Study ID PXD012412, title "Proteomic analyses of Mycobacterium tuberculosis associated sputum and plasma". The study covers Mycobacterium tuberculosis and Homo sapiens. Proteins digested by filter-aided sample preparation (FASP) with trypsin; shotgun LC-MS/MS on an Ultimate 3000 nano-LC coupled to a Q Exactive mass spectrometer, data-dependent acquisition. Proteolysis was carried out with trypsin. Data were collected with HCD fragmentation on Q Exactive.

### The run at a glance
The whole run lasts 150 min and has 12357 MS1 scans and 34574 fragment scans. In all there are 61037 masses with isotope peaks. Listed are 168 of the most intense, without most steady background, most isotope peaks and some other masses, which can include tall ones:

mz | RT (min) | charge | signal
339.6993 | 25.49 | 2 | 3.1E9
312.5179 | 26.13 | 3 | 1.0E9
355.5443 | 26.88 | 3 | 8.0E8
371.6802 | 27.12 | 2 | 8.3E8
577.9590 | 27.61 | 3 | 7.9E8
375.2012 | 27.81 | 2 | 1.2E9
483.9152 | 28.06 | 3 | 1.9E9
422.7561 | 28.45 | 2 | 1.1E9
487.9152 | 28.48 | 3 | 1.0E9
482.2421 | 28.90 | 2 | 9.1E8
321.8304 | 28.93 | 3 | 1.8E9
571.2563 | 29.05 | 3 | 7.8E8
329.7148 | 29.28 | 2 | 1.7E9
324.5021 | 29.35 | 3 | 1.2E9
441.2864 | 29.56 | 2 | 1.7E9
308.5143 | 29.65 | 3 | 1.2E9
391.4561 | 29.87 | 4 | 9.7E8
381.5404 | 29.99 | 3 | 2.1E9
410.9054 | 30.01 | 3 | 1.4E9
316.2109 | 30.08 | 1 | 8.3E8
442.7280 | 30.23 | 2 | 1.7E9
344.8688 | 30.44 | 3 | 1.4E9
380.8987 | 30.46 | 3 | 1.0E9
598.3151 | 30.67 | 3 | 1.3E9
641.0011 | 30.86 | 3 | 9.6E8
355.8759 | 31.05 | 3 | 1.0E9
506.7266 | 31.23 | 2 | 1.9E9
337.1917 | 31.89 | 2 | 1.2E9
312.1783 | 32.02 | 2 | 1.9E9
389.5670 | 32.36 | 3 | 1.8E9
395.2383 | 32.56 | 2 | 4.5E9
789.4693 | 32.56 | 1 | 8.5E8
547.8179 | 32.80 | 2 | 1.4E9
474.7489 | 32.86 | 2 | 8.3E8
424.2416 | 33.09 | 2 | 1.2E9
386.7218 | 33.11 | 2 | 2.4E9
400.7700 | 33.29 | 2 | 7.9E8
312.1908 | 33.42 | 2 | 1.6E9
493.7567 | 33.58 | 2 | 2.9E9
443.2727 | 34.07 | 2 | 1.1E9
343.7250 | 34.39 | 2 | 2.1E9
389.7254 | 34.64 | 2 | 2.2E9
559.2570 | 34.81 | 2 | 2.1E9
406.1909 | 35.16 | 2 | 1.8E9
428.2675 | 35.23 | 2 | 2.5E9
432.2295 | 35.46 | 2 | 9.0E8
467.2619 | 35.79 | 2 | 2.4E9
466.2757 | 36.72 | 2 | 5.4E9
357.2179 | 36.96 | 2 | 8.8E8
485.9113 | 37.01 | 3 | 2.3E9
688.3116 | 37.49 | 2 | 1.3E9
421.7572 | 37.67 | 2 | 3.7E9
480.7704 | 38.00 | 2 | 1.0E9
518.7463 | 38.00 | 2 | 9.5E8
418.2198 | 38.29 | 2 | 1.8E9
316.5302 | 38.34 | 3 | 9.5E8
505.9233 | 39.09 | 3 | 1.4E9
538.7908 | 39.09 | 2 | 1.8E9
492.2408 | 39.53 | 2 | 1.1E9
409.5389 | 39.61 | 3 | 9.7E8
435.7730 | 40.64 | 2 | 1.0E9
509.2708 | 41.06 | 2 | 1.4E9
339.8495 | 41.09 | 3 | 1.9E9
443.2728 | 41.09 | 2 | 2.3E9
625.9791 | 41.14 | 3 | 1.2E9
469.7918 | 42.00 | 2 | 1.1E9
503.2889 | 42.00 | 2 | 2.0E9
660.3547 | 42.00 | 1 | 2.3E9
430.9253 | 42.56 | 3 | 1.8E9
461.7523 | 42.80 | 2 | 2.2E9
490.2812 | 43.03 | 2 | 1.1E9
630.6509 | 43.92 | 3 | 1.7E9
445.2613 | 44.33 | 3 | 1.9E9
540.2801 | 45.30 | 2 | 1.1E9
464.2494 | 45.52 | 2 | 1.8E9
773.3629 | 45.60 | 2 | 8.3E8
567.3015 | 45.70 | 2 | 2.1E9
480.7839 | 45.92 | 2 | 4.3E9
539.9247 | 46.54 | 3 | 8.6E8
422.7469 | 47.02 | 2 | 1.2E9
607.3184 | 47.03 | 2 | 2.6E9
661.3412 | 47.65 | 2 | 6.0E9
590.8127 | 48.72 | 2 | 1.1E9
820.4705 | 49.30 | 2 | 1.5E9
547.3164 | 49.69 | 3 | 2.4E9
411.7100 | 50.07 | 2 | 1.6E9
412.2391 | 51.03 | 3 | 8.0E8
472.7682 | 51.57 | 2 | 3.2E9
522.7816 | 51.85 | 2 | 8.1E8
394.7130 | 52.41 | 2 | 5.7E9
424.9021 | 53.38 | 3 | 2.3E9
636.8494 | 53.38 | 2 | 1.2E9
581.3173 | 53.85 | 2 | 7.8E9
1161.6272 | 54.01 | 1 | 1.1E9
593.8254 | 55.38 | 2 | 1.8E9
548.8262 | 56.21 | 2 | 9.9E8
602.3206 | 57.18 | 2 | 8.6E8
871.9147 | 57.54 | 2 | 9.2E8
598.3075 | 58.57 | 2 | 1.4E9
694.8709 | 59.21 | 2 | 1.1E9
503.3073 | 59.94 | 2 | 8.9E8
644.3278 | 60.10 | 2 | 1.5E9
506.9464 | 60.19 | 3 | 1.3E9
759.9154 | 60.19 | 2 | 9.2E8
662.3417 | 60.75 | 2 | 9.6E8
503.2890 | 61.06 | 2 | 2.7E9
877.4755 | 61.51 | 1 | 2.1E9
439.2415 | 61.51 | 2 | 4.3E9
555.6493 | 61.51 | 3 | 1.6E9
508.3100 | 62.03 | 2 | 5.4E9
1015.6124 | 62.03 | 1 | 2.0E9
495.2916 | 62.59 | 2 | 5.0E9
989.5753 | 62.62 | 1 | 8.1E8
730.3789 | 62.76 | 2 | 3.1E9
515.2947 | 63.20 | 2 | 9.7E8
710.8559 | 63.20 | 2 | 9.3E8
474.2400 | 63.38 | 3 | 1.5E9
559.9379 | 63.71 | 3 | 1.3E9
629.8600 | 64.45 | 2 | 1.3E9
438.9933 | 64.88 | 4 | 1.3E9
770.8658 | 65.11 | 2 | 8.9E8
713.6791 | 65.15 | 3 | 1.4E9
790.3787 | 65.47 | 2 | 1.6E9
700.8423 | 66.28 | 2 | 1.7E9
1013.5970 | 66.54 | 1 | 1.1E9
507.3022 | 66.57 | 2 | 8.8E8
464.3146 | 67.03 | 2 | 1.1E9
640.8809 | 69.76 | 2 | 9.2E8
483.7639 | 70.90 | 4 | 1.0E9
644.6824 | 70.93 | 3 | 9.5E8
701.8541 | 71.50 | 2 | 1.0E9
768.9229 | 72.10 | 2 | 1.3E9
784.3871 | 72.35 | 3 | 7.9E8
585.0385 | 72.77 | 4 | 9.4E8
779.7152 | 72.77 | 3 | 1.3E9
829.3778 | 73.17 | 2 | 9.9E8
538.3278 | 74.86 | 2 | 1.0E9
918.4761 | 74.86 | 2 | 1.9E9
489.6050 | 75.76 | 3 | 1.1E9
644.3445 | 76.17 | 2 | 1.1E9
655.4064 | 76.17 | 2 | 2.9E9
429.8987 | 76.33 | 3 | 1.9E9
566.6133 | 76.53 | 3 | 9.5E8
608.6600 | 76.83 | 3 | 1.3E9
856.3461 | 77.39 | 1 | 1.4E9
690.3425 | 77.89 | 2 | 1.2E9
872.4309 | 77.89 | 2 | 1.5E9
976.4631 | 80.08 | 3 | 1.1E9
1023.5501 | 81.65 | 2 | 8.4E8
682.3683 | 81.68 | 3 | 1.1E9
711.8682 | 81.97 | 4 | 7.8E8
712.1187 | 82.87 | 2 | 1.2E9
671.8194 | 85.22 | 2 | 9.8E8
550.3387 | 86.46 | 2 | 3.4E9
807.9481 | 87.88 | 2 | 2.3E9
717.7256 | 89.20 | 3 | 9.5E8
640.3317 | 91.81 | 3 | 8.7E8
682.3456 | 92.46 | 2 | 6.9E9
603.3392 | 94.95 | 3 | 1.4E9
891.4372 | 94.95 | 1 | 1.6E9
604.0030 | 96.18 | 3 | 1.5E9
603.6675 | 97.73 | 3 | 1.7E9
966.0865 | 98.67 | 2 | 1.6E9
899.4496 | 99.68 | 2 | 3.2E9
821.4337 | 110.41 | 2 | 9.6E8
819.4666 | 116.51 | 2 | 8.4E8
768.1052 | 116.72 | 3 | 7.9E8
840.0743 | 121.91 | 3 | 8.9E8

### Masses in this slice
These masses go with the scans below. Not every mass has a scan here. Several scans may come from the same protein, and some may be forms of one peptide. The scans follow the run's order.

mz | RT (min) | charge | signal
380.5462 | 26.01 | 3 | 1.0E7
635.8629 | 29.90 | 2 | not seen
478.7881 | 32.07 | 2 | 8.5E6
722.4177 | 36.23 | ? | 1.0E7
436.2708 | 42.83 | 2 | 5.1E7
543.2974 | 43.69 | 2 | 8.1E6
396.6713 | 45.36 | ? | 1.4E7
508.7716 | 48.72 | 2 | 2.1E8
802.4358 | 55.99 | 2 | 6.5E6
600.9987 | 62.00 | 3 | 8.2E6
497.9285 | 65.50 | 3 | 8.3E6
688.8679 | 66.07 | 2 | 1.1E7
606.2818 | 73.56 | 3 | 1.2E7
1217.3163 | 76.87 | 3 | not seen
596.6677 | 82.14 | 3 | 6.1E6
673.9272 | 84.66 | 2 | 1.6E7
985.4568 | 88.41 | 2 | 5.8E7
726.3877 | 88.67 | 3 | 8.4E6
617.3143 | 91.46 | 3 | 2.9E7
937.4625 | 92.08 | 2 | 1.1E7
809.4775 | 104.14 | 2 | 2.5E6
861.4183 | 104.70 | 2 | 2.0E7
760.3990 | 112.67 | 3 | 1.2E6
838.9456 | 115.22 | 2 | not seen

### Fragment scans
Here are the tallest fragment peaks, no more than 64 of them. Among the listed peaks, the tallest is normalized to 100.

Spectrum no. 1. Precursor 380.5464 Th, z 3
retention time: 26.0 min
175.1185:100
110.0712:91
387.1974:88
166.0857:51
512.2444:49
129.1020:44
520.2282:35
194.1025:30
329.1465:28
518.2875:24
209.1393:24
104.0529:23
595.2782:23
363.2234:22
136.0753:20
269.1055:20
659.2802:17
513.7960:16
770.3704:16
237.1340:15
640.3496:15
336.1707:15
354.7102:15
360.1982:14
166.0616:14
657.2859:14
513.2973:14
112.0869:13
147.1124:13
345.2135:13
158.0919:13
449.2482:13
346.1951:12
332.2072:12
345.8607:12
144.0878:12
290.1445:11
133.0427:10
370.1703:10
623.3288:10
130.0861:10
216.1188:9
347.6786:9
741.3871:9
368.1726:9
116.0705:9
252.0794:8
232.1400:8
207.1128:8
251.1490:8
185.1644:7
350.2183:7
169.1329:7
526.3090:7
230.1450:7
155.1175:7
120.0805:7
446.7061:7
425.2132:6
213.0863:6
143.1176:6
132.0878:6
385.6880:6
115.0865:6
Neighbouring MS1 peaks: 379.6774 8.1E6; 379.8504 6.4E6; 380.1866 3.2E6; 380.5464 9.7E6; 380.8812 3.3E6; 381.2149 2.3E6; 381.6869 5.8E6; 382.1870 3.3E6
Peptide matches:
  NKRPSGIPDR (0.99)
From: Immunoglobulin lambda variable 1-51 (IGLV1-51, P01701)
Explained peaks: 112.0869: imm(R-NH3), 158.0919: y(1)-NH3, 175.1185: y(1), 194.1025: y(3)++, 290.1445: y(2), 370.1703: y(3)-NH3, 387.1974: y(3), 449.2482: y(8)++, 513.2973: y(9)++, 513.7960: y(9)++ 13C, 623.3288: b(6)-NH3, 640.3496: b(6), 741.3871: y(7)

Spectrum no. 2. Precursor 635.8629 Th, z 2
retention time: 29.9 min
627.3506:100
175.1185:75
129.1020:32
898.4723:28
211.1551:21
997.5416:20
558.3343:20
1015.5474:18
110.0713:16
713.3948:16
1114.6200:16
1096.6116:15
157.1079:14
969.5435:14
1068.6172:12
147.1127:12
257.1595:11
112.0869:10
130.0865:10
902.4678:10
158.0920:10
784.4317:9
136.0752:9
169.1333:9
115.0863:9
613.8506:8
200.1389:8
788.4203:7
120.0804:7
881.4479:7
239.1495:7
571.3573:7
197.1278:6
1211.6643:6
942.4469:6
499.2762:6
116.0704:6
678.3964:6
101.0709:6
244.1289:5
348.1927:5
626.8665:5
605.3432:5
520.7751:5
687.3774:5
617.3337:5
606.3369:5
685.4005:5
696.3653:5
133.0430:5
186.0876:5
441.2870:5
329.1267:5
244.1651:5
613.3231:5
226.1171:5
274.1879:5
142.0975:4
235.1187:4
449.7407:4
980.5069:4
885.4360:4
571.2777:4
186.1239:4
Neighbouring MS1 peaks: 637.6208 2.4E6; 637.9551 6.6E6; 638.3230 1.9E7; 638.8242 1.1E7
Peptide matches:
  RVLNTEANVVR (0.99)
From: Sulfhydryl oxidase 1 (QSOX1, O00391)
Explained peaks: 112.0869: imm(R-NH3), 157.1079: y(1)-H2O, 158.0920: y(1)-NH3, 175.1185: y(1), 186.0876: internal AN, 239.1495: b(2)-NH3, 257.1595: y(2)-NH3, 274.1879: y(2), 348.1927: b(6)-H2O++, 449.7407: b(8)++, 499.2762: b(9)++, 558.3343: y(5), 627.3506: precursor-NH3++, 685.4005: a(6), 687.3774: y(6), 696.3653: b(6)-NH3, 713.3948: b(6), 784.4317: b(7), 788.4203: y(7), 881.4479: b(8)-NH3, 885.4360: y(8)-NH3, 898.4723: b(8), 902.4678: y(8), 969.5435: a(9), 980.5069: b(9)-NH3, 997.5416: b(9), 1015.5474: y(9), 1068.6172: a(10), 1096.6116: b(10), 1114.6200: y(10)

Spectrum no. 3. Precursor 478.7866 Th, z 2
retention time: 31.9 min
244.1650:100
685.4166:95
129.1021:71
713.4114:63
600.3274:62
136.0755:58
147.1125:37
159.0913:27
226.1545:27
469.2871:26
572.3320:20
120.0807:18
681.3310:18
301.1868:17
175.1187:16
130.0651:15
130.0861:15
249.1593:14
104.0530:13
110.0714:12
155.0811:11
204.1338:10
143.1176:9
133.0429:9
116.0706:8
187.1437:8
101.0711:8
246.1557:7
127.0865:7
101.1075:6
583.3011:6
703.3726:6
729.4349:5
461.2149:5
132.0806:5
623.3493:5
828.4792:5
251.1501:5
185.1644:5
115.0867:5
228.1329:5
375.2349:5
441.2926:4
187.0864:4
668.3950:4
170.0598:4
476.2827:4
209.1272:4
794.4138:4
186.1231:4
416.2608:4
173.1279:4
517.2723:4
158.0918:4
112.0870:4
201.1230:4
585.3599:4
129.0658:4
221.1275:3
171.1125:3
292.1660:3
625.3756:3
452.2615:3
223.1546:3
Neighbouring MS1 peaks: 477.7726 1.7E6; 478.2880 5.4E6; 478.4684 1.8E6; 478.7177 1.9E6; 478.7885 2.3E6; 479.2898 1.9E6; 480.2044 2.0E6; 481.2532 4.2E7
Peptide matches:
  RIQAMIPK (0.98)
From: Pulmonary surfactant-associated protein B (SFTPB, P07988)
Explained peaks: 101.0711: imm(Q), 101.1075: imm(K), 104.0530: imm(M), 112.0870: imm(R-NH3), 129.1021: y(1)-H2O, 130.0861: y(1)-NH3, 147.1125: y(1), 226.1545: y(2)-H2O, 244.1650: y(2), 441.2926: a(4), 452.2615: b(4)-NH3, 469.2871: b(4), 572.3320: a(5), 583.3011: b(5)-NH3, 600.3274: b(5), 685.4166: a(6), 713.4114: b(6)

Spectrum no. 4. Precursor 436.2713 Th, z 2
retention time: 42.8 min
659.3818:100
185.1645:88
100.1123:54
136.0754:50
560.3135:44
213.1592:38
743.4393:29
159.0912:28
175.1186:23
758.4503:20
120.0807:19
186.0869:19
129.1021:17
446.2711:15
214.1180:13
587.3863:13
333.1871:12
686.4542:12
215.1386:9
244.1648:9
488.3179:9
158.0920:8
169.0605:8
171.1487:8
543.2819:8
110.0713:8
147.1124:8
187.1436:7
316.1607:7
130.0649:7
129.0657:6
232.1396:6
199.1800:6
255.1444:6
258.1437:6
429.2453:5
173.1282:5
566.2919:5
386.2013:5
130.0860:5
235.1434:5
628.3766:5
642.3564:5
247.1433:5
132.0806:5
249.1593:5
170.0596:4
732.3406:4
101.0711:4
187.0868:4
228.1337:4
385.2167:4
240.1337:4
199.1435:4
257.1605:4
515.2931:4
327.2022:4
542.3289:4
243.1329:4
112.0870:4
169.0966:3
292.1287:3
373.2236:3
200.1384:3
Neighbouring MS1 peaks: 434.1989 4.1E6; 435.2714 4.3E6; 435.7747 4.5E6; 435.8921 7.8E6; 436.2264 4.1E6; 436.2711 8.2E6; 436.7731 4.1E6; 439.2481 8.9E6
Peptide matches:
  IVVNLTGR (0.99)
From: Small ribosomal subunit protein uS8 (RPS15A, P62244)
Explained peaks: 112.0870: imm(R-NH3), 158.0920: y(1)-NH3, 171.1487: internal VV-CO, 175.1186: y(1), 185.1645: a(2), 187.1436: internal LT-CO, 199.1435: internal VV, 200.1384: internal NL-CO, 213.1592: b(2), 214.1180: internal VN, 215.1386: internal LT, 228.1337: internal NL, 232.1396: y(2), 316.1607: y(3)-NH3, 327.2022: internal VNL, 333.1871: y(3), 386.2013: internal NLTG, 429.2453: y(4)-NH3, 446.2711: y(4), 543.2819: y(5)-NH3, 560.3135: y(5), 642.3564: y(6)-NH3, 659.3818: y(6), 758.4503: y(7)

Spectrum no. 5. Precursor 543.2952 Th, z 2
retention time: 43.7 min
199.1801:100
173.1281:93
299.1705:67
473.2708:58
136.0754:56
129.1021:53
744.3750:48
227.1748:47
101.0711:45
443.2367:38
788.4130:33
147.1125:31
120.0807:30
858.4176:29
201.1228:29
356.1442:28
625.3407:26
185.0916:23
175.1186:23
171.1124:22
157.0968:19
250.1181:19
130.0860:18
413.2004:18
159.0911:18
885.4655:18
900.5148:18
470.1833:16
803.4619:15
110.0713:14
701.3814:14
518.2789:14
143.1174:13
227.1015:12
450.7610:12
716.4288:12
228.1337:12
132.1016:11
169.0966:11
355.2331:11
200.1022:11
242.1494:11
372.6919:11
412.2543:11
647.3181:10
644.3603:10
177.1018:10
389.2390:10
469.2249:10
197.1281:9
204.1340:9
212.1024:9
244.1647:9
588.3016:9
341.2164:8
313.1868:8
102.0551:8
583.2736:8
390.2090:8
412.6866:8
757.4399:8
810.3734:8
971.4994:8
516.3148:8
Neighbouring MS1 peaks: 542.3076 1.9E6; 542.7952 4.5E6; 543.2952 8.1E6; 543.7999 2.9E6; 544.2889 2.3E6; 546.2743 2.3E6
Peptide matches:
  SLPSLDPASAK (0.99)
From: Apolipoprotein B-100 (APOB, P04114)
Explained peaks: 129.1021: y(1)-H2O, 130.0860: y(1)-NH3, 147.1125: y(1), 173.1281: a(2), 201.1228: b(2), 228.1337: y(5)-H2O++, 413.2004: internal PSLD, 443.2367: y(9)++, 473.2708: y(5), 588.3016: y(6), 701.3814: y(7), 788.4130: y(8), 885.4655: y(9)

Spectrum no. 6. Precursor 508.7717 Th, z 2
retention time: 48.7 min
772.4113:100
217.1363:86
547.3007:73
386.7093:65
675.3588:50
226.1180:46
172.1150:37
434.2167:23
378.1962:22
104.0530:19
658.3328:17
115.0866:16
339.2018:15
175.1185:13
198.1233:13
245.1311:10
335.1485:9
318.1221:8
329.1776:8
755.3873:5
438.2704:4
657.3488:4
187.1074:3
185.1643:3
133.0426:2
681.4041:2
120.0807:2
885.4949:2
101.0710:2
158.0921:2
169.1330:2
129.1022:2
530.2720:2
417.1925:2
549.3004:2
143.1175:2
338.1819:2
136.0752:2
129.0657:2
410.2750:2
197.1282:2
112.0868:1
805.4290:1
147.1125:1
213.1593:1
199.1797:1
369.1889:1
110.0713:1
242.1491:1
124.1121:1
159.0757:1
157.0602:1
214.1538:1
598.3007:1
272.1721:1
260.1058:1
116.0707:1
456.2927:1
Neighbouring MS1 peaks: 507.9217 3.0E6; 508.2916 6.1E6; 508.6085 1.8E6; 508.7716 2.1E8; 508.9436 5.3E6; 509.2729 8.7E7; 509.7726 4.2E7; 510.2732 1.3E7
Peptide matches:
  MLPQLVC[+57.0215]R (0.99)
From: Pulmonary surfactant-associated protein B (SFTPB, P07988)
Explained peaks: 101.0710: imm(Q), 104.0530: imm(M), 112.0868: imm(R-NH3), 133.0426: imm(C(cam)), 158.0921: y(1)-NH3, 175.1185: y(1), 185.1643: internal LV-CO, 198.1233: internal PQ-CO, 213.1593: internal LV, 214.1538: internal QL-CO, 217.1363: a(2), 226.1180: internal PQ, 242.1491: internal QL, 245.1311: b(2), 260.1058: internal VC[+57.0215], 318.1221: y(2)-NH3, 335.1485: y(2), 338.1819: y(5)++, 339.2018: internal LPQ, 378.1962: y(6)-NH3++, 386.7093: y(6)++, 417.1925: y(3)-NH3, 434.2167: y(3), 438.2704: internal PQLV, 530.2720: y(4)-NH3, 547.3007: y(4), 598.3007: internal PQLVC[+57.0215], 658.3328: y(5)-NH3, 675.3588: y(5), 755.3873: y(6)-NH3, 772.4113: y(6), 885.4949: y(7)

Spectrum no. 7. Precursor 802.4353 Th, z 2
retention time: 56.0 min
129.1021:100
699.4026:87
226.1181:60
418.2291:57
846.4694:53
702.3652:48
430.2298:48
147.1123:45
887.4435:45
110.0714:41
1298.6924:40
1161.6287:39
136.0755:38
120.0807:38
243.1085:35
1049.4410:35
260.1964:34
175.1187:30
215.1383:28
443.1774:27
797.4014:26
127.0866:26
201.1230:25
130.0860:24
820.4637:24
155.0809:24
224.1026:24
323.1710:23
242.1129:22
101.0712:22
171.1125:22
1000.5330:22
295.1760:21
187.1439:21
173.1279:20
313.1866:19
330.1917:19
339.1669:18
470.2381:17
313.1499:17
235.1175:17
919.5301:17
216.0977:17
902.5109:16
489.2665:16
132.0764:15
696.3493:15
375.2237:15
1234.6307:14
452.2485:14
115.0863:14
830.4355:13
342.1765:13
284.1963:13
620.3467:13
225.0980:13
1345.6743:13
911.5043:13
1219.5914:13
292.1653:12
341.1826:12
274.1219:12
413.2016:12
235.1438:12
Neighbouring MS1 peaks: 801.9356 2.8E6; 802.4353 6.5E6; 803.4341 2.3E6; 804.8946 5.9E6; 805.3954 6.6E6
Peptide matches:
  KIQSFLGGAPTEDLK (0.99)
From: Mesothelin (MSLN, Q13421)
Explained peaks: 101.0712: imm(Q), 120.0807: imm(F), 129.1021: y(1)-H2O, 130.0860: y(1)-NH3, 147.1123: y(1), 260.1964: y(2), 375.2237: y(3), 702.3652: y(6), 830.4355: y(8), 887.4435: y(9), 902.5109: b(9), 1000.5330: y(10), 1234.6307: y(12), 1345.6743: y(13)-NH3

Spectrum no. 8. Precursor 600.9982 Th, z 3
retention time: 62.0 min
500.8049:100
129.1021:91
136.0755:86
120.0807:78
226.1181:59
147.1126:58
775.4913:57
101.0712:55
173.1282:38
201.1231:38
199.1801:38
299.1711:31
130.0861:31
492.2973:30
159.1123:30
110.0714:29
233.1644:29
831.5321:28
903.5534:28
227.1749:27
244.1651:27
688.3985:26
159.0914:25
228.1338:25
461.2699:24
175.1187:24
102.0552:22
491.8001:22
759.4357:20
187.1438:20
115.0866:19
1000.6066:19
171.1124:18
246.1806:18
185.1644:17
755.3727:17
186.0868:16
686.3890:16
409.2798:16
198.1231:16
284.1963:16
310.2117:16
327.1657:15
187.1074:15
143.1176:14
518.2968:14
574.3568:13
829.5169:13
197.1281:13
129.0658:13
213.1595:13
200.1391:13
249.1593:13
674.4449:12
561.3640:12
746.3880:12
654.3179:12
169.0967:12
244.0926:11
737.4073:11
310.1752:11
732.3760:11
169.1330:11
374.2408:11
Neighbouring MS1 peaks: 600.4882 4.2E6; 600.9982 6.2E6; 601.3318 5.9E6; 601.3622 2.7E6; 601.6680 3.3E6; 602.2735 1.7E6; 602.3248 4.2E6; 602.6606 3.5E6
Peptide matches:
  FLKEPALNEANLSNLK (0.99)
From: Proteasome activator complex subunit 1 (PSME1, Q06323)
Explained peaks: 102.0552: imm(E), 120.0807: imm(F), 129.1021: y(1)-H2O, 130.0861: y(1)-NH3, 147.1126: y(1), 233.1644: a(2), 299.1711: b(5)-H2O++, 374.2408: y(3), 461.2699: y(4), 518.2968: b(4), 574.3568: y(5), 686.3890: b(6), 688.3985: y(6), 759.4357: y(7)

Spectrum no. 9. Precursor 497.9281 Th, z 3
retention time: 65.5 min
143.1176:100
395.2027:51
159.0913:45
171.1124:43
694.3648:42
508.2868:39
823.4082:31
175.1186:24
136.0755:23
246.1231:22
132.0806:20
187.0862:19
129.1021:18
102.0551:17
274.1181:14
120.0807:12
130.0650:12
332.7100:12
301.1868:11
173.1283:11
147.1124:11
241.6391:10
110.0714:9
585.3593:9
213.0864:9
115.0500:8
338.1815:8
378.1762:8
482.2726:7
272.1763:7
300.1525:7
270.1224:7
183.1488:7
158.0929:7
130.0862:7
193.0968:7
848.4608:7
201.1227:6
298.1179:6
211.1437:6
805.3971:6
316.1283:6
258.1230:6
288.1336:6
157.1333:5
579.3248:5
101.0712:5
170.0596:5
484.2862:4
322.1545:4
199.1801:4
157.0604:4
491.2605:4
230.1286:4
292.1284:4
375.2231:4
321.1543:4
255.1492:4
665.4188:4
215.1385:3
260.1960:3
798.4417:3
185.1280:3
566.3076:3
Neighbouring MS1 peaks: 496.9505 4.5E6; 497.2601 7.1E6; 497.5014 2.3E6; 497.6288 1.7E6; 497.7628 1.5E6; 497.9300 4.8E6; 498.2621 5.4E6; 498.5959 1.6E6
Peptide matches: no reliable match

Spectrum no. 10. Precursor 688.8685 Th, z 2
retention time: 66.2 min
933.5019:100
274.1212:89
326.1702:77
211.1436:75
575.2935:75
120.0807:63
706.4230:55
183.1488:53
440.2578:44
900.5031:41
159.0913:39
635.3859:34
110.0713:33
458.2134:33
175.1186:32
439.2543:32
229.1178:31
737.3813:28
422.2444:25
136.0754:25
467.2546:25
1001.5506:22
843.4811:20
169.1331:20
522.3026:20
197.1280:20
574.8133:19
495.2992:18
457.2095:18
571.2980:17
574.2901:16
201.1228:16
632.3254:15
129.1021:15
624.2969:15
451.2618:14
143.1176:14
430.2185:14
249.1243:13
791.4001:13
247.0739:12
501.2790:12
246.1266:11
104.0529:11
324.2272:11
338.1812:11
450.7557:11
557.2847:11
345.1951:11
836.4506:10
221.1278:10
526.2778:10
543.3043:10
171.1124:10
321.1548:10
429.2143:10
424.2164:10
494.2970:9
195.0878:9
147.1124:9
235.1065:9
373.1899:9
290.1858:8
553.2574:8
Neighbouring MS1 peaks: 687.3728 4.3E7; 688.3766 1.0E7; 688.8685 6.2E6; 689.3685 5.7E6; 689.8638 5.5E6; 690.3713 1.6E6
Peptide matches:
  IDFTGHALALYR (0.99)
From: Rab GDP dissociation inhibitor beta (GDI2, P50395) (or a close relative)
Explained peaks: 110.0713: imm(H), 120.0807: imm(F), 136.0754: imm(Y), 175.1186: y(1), 201.1228: a(2), 229.1178: b(2), 321.1548: y(2)-NH3, 338.1812: y(2), 422.2444: y(7)++, 450.7557: y(8)++, 451.2618: y(3), 501.2790: y(9)++, 522.3026: y(4), 574.8133: y(10)++, 632.3254: y(11)++, 635.3859: y(5), 706.4230: y(6), 843.4811: y(7), 900.5031: y(8), 1001.5506: y(9)

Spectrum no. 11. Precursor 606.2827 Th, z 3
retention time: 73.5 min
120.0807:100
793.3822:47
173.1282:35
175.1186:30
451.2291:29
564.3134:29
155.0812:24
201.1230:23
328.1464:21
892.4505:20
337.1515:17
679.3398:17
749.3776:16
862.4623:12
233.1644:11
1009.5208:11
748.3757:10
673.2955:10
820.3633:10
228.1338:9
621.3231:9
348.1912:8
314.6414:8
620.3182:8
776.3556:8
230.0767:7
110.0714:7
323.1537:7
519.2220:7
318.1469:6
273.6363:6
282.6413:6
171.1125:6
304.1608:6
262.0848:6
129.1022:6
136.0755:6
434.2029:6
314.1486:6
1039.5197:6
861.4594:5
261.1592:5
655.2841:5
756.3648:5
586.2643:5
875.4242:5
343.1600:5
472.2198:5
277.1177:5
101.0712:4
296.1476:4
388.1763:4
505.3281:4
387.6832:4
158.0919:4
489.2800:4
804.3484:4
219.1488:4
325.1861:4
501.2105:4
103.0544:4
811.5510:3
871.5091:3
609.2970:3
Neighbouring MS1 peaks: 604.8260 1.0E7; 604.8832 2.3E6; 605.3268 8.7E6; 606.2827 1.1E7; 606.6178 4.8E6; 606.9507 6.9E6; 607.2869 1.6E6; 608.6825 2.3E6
Peptide matches: no reliable match

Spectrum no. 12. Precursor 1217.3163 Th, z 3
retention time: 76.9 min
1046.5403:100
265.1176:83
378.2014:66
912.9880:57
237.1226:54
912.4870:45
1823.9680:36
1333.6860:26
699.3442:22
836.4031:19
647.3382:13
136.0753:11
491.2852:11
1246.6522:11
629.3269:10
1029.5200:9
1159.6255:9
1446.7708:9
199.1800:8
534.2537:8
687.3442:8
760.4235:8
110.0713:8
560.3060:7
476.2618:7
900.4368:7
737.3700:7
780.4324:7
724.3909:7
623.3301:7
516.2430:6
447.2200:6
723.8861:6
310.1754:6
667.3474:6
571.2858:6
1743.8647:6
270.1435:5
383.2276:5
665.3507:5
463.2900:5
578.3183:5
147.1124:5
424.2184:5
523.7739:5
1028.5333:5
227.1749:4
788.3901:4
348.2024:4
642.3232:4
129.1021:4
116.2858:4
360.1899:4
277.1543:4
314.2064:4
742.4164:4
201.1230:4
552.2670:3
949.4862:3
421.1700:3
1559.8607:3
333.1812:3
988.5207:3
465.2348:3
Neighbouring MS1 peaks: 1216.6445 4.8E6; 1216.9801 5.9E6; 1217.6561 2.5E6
Peptide matches:
  FSLDGKAALTELSLGSAYQAMILGVDSKNIFNFK picked at isotope +1 (0.30)
From: Apolipoprotein B-100 (APOB, P04114), if the peptide is right
Explained peaks: 129.1021: y(1)-H2O, 136.0753: imm(Y), 147.1124: y(1), 277.1543: y(2)-NH3, 360.1899: b(7)++, 667.3474: b(13)++, 723.8861: b(14)++, 724.3909: b(14)++ 13C, 912.9880: y(16)++, 1246.6522: b(12), 1333.6860: b(13), 1446.7708: b(14)

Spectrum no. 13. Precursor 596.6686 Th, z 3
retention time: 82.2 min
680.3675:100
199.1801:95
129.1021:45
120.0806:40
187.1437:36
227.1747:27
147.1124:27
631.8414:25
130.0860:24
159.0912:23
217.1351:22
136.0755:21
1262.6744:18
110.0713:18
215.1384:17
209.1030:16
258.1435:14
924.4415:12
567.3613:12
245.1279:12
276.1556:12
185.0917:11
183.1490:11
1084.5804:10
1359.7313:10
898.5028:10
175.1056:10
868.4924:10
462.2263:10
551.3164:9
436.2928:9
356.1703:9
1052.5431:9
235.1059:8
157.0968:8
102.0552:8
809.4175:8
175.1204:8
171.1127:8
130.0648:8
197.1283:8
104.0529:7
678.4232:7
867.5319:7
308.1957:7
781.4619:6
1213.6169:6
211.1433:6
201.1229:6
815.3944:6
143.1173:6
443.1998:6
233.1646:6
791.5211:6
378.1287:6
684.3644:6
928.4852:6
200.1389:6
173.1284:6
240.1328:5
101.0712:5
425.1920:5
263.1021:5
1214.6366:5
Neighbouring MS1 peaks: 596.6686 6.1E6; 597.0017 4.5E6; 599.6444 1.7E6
Peptide matches:
  IITTPPLKDFSLWEK (0.99)
From: Apolipoprotein B-100 (APOB, P04114)
Explained peaks: 102.0552: imm(E), 120.0806: imm(F), 129.1021: y(1)-H2O, 130.0860: y(1)-NH3, 147.1124: y(1), 159.0912: imm(W), 173.1284: internal SL-CO, 183.1490: internal PL-CO, 187.1437: internal IT-CO, 197.1283: internal IT-H2O, 199.1801: a(2), 201.1229: internal SL, 211.1433: internal PL, 215.1384: internal IT, 227.1747: b(2), 235.1059: internal FS, 258.1435: y(2)-H2O, 263.1021: internal DF, 276.1556: y(2), 308.1957: internal PPL, 436.2928: internal PPLK, 551.3164: internal PPLKD, 631.8414: y(10)++, 680.3675: y(11)++, 809.4175: y(6), 924.4415: y(7), 1052.5431: y(8), 1262.6744: y(10), 1359.7313: y(11)

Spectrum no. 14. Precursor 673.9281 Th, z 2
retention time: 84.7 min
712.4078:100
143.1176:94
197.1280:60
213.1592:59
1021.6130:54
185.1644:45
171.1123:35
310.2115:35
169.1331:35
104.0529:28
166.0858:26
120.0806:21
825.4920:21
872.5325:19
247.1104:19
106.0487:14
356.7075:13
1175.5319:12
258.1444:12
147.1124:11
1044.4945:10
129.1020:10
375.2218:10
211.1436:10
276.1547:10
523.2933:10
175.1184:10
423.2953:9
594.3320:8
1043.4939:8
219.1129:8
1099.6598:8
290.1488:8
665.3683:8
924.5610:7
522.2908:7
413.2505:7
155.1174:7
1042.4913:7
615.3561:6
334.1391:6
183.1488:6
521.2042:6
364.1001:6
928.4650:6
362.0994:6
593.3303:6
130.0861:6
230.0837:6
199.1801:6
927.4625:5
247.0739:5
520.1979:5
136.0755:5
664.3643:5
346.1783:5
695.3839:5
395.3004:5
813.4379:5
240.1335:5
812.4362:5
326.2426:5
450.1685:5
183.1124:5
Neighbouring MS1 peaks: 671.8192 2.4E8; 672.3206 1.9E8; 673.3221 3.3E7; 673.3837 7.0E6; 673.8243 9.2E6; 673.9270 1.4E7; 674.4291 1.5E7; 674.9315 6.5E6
Peptide matches:
  LVLPVLPGALQAR (0.99)
From: Pulmonary surfactant-associated protein B (SFTPB, P07988)
Explained peaks: 175.1184: y(1), 185.1644: a(2), 213.1592: b(2), 310.2115: internal VLP, 326.2426: b(3), 356.7075: y(7)++, 395.3004: a(4), 413.2505: y(8)++, 423.2953: b(4), 615.3561: y(6), 695.3839: y(7)-NH3, 712.4078: y(7), 825.4920: y(8), 924.5610: y(9), 1021.6130: y(10)

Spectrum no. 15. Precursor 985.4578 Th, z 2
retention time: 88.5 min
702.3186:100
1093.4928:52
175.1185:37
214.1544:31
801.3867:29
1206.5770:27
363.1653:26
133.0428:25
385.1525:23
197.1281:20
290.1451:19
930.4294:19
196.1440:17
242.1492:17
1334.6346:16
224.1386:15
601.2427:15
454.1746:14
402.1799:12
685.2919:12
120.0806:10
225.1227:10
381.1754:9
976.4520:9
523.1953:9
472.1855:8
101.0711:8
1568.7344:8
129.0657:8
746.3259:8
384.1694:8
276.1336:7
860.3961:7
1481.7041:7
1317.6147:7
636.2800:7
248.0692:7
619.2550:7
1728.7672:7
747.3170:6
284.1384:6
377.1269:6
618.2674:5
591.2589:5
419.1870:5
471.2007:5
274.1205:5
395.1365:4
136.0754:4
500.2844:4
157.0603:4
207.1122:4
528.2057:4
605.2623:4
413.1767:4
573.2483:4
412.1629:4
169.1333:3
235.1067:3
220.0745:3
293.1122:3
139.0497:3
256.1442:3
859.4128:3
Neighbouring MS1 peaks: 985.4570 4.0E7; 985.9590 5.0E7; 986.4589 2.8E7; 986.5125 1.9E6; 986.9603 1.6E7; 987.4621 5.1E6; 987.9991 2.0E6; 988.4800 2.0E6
Peptide matches:
  QLC[+57.0215]SFQIYEVPWEDR (0.99)
From: Cystatin-SA (CST2, P09228)
Explained peaks: 101.0711: a(1), 120.0806: imm(F), 133.0428: imm(C(cam)), 136.0754: imm(Y), 169.1333: internal VP-CO, 175.1185: y(1), 197.1281: internal VP, 207.1122: internal SF-CO, 214.1544: a(2), 220.0745: internal C[+57.0215]S-CO, 224.1386: b(2)-H2O, 225.1227: b(2)-NH3, 235.1067: internal SF, 242.1492: b(2), 248.0692: internal C[+57.0215]S, 256.1442: internal PW-CO, 274.1205: internal LC[+57.0215], 276.1336: internal FQ, 284.1384: internal PW, 290.1451: y(2), 293.1122: internal YE, 363.1653: internal SFQ, 377.1269: internal C[+57.0215]SF-H2O, 384.1694: b(3)-H2O, 385.1525: b(3)-NH3, 395.1365: internal C[+57.0215]SF, 402.1799: b(3), 419.1870: y(3), 471.2007: b(4)-H2O, 472.1855: b(4)-NH3, 523.1953: internal C[+57.0215]SFQ, 528.2057: internal PWED, 605.2623: y(4), 618.2674: b(5)-H2O, 619.2550: b(5)-NH3, 636.2800: b(5), 685.2919: y(5)-NH3, 702.3186: y(5), 746.3259: b(6)-H2O, 747.3170: b(6)-NH3, 801.3867: y(6), 859.4128: b(7)-H2O, 860.3961: b(7)-NH3, 930.4294: y(7), 976.4520: precursor-H2O++, 1093.4928: y(8), 1206.5770: y(9), 1317.6147: y(10)-NH3, 1334.6346: y(10), 1481.7041: y(11), 1568.7344: y(12), 1728.7672: y(13)

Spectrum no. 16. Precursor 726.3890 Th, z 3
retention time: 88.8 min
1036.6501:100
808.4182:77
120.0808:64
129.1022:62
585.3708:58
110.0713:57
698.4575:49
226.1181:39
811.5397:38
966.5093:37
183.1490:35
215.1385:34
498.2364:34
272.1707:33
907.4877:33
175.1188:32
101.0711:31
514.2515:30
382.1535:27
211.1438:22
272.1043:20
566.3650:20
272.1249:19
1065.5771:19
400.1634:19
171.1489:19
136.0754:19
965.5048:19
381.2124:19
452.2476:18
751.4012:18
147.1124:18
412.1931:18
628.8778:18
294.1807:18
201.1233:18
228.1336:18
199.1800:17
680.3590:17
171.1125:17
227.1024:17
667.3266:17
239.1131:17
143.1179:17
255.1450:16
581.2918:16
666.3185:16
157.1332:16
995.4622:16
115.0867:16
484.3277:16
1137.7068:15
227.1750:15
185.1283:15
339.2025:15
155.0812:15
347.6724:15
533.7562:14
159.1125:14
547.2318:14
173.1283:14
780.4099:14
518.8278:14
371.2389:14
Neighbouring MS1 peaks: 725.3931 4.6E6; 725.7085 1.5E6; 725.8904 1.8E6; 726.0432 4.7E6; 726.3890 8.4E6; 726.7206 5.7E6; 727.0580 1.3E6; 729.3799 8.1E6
Peptide matches:
  C[+39.9949]KQFVEQHTPQLLTLVPR (0.75)
From: Pulmonary surfactant-associated protein B (SFTPB, P07988), if the peptide is right
Explained peaks: 101.0711: imm(Q), 110.0713: imm(H), 120.0808: imm(F), 175.1188: y(1), 255.1450: y(2)-NH3, 272.1043: b(2), 272.1707: y(2), 339.2025: internal PQL, 371.2389: y(3), 382.1535: b(3)-H2O, 400.1634: b(3), 484.3277: y(4), 518.8278: y(9)++, 547.2318: b(4), 585.3708: y(5), 628.8778: y(11)-H2O++, 698.4575: y(6), 811.5397: y(7), 1036.6501: y(9), 1137.7068: y(10)

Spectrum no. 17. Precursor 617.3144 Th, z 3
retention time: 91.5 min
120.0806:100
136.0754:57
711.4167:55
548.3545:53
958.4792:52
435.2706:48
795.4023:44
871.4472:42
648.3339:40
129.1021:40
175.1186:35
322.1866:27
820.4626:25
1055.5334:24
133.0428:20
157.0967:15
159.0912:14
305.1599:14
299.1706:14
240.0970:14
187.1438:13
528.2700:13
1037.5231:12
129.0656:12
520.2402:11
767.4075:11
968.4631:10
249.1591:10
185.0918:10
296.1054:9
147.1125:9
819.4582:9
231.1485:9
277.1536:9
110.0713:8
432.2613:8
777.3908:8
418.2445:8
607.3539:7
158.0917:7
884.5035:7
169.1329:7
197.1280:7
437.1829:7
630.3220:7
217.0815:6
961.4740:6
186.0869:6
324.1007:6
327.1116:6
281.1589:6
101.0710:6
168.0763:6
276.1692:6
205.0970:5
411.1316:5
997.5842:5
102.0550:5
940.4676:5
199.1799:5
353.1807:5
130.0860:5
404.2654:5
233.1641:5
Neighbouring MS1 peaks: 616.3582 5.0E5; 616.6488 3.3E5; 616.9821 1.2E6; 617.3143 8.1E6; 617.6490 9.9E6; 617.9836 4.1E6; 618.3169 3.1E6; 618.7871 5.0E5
Peptide matches:
  KFGVTDFPSC[+57.0215]YLLFR (0.99)
From: Sulfhydryl oxidase 1 (QSOX1, O00391)
Explained peaks: 120.0806: imm(F), 129.1021: internal GV-CO, 133.0428: imm(C(cam)), 136.0754: imm(Y), 157.0967: internal GV, 158.0917: y(1)-NH3, 175.1186: y(1), 185.0918: internal PS, 205.0970: internal FG, 217.0815: internal TD, 249.1591: internal YL-CO, 276.1692: b(2), 277.1536: internal YL, 296.1054: internal C[+57.0215]Y-CO, 305.1599: y(2)-NH3, 322.1866: y(2), 324.1007: internal C[+57.0215]Y, 404.2654: a(4), 411.1316: internal SC[+57.0215]Y, 418.2445: y(3)-NH3, 432.2613: b(4), 435.2706: y(3), 437.1829: internal C[+57.0215]YL, 528.2700: y(8)++, 548.3545: y(4), 630.3220: b(6)-H2O, 648.3339: b(6), 711.4167: y(5), 767.4075: a(7), 777.3908: b(7)-H2O, 795.4023: b(7), 871.4472: y(6), 940.4676: y(7)-H2O, 958.4792: y(7), 961.4740: b(9)-H2O, 1037.5231: y(8)-H2O, 1055.5334: y(8)

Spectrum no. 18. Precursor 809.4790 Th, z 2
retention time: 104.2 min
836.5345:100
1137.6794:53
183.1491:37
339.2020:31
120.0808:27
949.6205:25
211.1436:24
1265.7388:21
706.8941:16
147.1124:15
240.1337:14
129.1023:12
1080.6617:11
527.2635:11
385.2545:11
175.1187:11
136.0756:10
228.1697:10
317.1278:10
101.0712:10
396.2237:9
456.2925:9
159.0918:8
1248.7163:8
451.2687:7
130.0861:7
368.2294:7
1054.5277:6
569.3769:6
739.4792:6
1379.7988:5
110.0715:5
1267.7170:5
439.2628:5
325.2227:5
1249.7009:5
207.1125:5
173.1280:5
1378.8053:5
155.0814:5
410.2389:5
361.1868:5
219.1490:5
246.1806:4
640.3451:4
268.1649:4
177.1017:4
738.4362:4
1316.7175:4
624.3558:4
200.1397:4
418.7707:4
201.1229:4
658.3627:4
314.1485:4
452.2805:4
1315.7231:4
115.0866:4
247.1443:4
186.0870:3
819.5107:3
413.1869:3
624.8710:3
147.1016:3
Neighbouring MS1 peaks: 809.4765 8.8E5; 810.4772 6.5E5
Peptide matches:
  AAPLQGMLPGLLAPLR (0.99)
From: Collagen alpha-3(VI) chain (COL6A3, P12111)
Explained peaks: 101.0712: imm(Q), 115.0866: a(2), 155.0814: internal PG, 175.1187: y(1), 183.1491: internal PL-CO, 186.0870: internal QG, 211.1436: internal PL, 240.1337: b(3), 268.1649: internal LPG, 317.1278: internal QGM, 339.2020: internal PLQ, 368.2294: y(3)-NH3, 385.2545: y(3), 396.2237: internal PLQG, 410.2389: internal APLQ, 418.7707: y(8)++, 439.2628: y(4)-NH3, 456.2925: y(4), 527.2635: internal PLQGM, 569.3769: y(5), 640.3451: internal PLQGML, 738.4362: y(14)++, 739.4792: y(7), 819.5107: y(8)-NH3, 836.5345: y(8), 949.6205: y(9), 1080.6617: y(10), 1137.6794: y(11), 1248.7163: y(12)-NH3, 1265.7388: y(12)

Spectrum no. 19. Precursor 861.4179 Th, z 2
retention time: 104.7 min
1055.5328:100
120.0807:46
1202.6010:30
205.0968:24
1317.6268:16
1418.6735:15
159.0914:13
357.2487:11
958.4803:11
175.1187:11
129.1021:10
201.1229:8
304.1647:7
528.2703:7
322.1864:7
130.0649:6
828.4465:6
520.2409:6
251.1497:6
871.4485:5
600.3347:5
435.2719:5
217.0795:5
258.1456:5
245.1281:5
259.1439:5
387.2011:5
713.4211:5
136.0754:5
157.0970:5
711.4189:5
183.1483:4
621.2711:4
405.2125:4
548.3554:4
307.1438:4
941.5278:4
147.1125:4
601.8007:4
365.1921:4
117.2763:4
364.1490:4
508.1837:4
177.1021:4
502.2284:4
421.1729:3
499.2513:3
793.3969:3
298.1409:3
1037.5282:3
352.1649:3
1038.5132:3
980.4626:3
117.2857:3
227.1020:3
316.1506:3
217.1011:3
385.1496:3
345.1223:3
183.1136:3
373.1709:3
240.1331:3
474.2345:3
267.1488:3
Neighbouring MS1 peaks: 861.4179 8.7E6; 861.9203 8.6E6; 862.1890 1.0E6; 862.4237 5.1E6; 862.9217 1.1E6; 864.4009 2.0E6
Relative to scan 17, the neutral mass is about 128.10 Da lighter. Shared peaks include scan 17's y(2), y(3), y(4), y(5), y(6), y(7), y(8) and y(8)++. Moved by the same mass: that scan's b(4) to 304.1647 (b(3) here), b(6) to 520.2409 (b(5) here).
Peptide matches:
  FGVTDFPSC[+57.0215]YLLFR (0.99)
From: Sulfhydryl oxidase 1 (QSOX1, O00391)
Explained peaks: 120.0807: imm(F), 129.1021: internal GV-CO, 136.0754: imm(Y), 157.0970: internal GV, 175.1187: y(1), 177.1021: a(2), 183.1136: internal VT-H2O, 201.1229: internal VT, 205.0968: b(2), 217.0795: internal TD, 240.1331: internal GVT-H2O, 245.1281: internal FP, 258.1456: internal GVT, 298.1409: internal VTD-H2O, 304.1647: b(3), 316.1506: internal VTD, 322.1864: y(2), 345.1223: internal PSC[+57.0215], 364.1490: internal TDF, 373.1709: internal GVTD, 387.2011: b(4)-H2O, 405.2125: b(4), 435.2719: y(3), 502.2284: b(5)-H2O, 508.1837: internal PSC[+57.0215]Y, 520.2409: b(5), 528.2703: y(8)++, 548.3554: y(4), 601.8007: y(9)++, 621.2711: internal PSC[+57.0215]YL, 711.4189: y(5), 871.4485: y(6), 958.4803: y(7), 1037.5282: y(8)-H2O, 1038.5132: y(8)-NH3, 1055.5328: y(8), 1202.6010: y(9), 1317.6268: y(10), 1418.6735: y(11)

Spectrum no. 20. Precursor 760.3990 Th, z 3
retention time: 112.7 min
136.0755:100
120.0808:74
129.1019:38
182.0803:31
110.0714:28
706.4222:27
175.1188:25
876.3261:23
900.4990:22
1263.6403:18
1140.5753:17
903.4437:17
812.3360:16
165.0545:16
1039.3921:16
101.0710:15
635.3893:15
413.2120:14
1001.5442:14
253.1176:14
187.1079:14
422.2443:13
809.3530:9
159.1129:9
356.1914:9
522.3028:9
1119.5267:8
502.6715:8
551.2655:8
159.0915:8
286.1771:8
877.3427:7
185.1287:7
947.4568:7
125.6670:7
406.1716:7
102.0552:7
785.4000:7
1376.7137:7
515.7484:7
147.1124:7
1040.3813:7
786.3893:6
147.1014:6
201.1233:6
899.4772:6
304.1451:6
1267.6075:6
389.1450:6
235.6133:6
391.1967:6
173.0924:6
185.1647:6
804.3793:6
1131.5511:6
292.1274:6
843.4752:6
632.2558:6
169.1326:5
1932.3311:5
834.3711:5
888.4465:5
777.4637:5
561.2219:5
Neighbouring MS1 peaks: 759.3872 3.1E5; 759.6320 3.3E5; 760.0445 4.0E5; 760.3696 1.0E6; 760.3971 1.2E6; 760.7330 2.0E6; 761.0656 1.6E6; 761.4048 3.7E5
Compared with scan 10, this peptide measures about 902.45 Da heavier. Recurring here: scan 10's y(1), y(4), y(5), y(6), y(7), y(7)++, y(8) and y(9). Shifted by that mass: that scan's b(2) to 1131.5511 (b(10) here).
Peptide matches:
  KFDLGQDVIDFTGHALALYR (0.99)
From: Rab GDP dissociation inhibitor beta (GDI2, P50395) (or a close relative)
Explained peaks: 101.0710: imm(Q), 110.0714: imm(H), 120.0808: imm(F), 136.0755: imm(Y), 175.1188: y(1), 185.1287: internal AL, 391.1967: b(3), 422.2443: y(7)++, 522.3028: y(4), 635.3893: y(5), 706.4222: y(6), 786.3893: b(7)-H2O, 804.3793: b(7), 843.4752: y(7), 888.4465: y(16)++, 900.4990: y(8), 903.4437: b(8), 1001.5442: y(9), 1131.5511: b(10), 1263.6403: y(11), 1376.7137: y(12)

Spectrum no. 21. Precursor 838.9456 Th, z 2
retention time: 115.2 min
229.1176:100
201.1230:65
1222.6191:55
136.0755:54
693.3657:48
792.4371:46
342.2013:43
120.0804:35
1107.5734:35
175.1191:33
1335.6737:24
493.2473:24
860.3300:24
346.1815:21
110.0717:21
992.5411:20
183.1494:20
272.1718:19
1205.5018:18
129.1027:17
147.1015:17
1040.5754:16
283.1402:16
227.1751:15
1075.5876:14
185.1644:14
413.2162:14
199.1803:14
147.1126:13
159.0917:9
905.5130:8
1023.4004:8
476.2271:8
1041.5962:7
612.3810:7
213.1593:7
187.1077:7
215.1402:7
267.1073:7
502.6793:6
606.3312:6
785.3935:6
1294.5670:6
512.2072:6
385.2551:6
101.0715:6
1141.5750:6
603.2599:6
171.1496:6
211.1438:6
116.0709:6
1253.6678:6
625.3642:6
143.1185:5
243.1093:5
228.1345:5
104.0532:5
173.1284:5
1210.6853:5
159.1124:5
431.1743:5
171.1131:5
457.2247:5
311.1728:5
Peptide matches:
  DLLLDDSLVSIFGNR (0.99)
From: Peroxiredoxin-5, mitochondrial (PRDX5, P30044)
Explained peaks: 120.0804: imm(F), 159.1124: internal VS-CO, 175.1191: y(1), 185.1644: internal LV-CO, 187.1077: internal VS, 199.1803: internal LL-CO, 201.1230: a(2), 213.1593: internal LV, 227.1751: internal LL, 229.1176: b(2), 342.2013: b(3), 346.1815: y(3), 431.1743: internal LDDS, 457.2247: internal LLDD, 476.2271: y(4)-NH3, 493.2473: y(4), 606.3312: y(5), 693.3657: y(6), 792.4371: y(7), 905.5130: y(8), 992.5411: y(9), 1107.5734: y(10), 1222.6191: y(11), 1335.6737: y(12)

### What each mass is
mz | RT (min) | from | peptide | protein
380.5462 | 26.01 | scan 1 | NKRPSGIPDR | IGLV1-51
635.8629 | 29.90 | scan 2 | RVLNTEANVVR | QSOX1
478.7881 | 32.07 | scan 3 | RIQAMIPK | SFTPB
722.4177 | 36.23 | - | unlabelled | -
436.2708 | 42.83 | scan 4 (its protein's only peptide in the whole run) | IVVNLTGR | RPS15A (rests on one peptide)
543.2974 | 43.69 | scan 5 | SLPSLDPASAK | APOB
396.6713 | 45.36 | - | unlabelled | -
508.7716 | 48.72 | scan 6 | MLPQLVC[+57.0215]R | SFTPB
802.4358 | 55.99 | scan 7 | KIQSFLGGAPTEDLK | MSLN
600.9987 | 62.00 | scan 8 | FLKEPALNEANLSNLK | PSME1
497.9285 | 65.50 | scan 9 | unlabelled | -
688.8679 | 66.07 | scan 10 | IDFTGHALALYR | GDI2 (or a close relative)
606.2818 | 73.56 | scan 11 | unlabelled | -
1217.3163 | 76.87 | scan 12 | FSLDGKAALTELSLGSAYQAMILGVDSKNIFNFK picked at isotope +1 (only a guess) | APOB, if the peptide is right
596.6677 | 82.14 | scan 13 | IITTPPLKDFSLWEK | APOB
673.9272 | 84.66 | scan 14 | LVLPVLPGALQAR | SFTPB
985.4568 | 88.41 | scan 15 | QLC[+57.0215]SFQIYEVPWEDR | CST2
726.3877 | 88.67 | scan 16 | C[+39.9949]KQFVEQHTPQLLTLVPR (uncertain) | SFTPB, if the peptide is right
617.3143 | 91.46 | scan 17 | KFGVTDFPSC[+57.0215]YLLFR | QSOX1
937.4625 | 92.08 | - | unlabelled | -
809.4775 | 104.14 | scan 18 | AAPLQGMLPGLLAPLR | COL6A3
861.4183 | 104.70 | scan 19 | FGVTDFPSC[+57.0215]YLLFR | QSOX1
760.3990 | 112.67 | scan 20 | KFDLGQDVIDFTGHALALYR | GDI2 (or a close relative)
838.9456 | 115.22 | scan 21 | DLLLDDSLVSIFGNR | PRDX5

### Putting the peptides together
- Scans 2, 17 and 19: 3 peptides of Sulfhydryl oxidase 1 (QSOX1, O00391). These scans cover residues 217-242 of its 747 residues.
- Scans 3, 6 and 14: 3 peptides of Pulmonary surfactant-associated protein B (SFTPB, P07988). These scans cover residues 176-188, 217-224 and 265-272 of its 381 residues. Scan 16 may belong here too.
- Scans 5 and 13: 2 peptides of Apolipoprotein B-100 (APOB, P04114). These scans cover residues 644-654 and 3141-3155 of its 4563 residues. Scan 12 may belong here too.
- Scans 10 and 20: 2 peptides of Rab GDP dissociation inhibitor beta (GDI2, P50395). These scans cover residues 174-193 of its 445 residues. Each could also come from a close relative.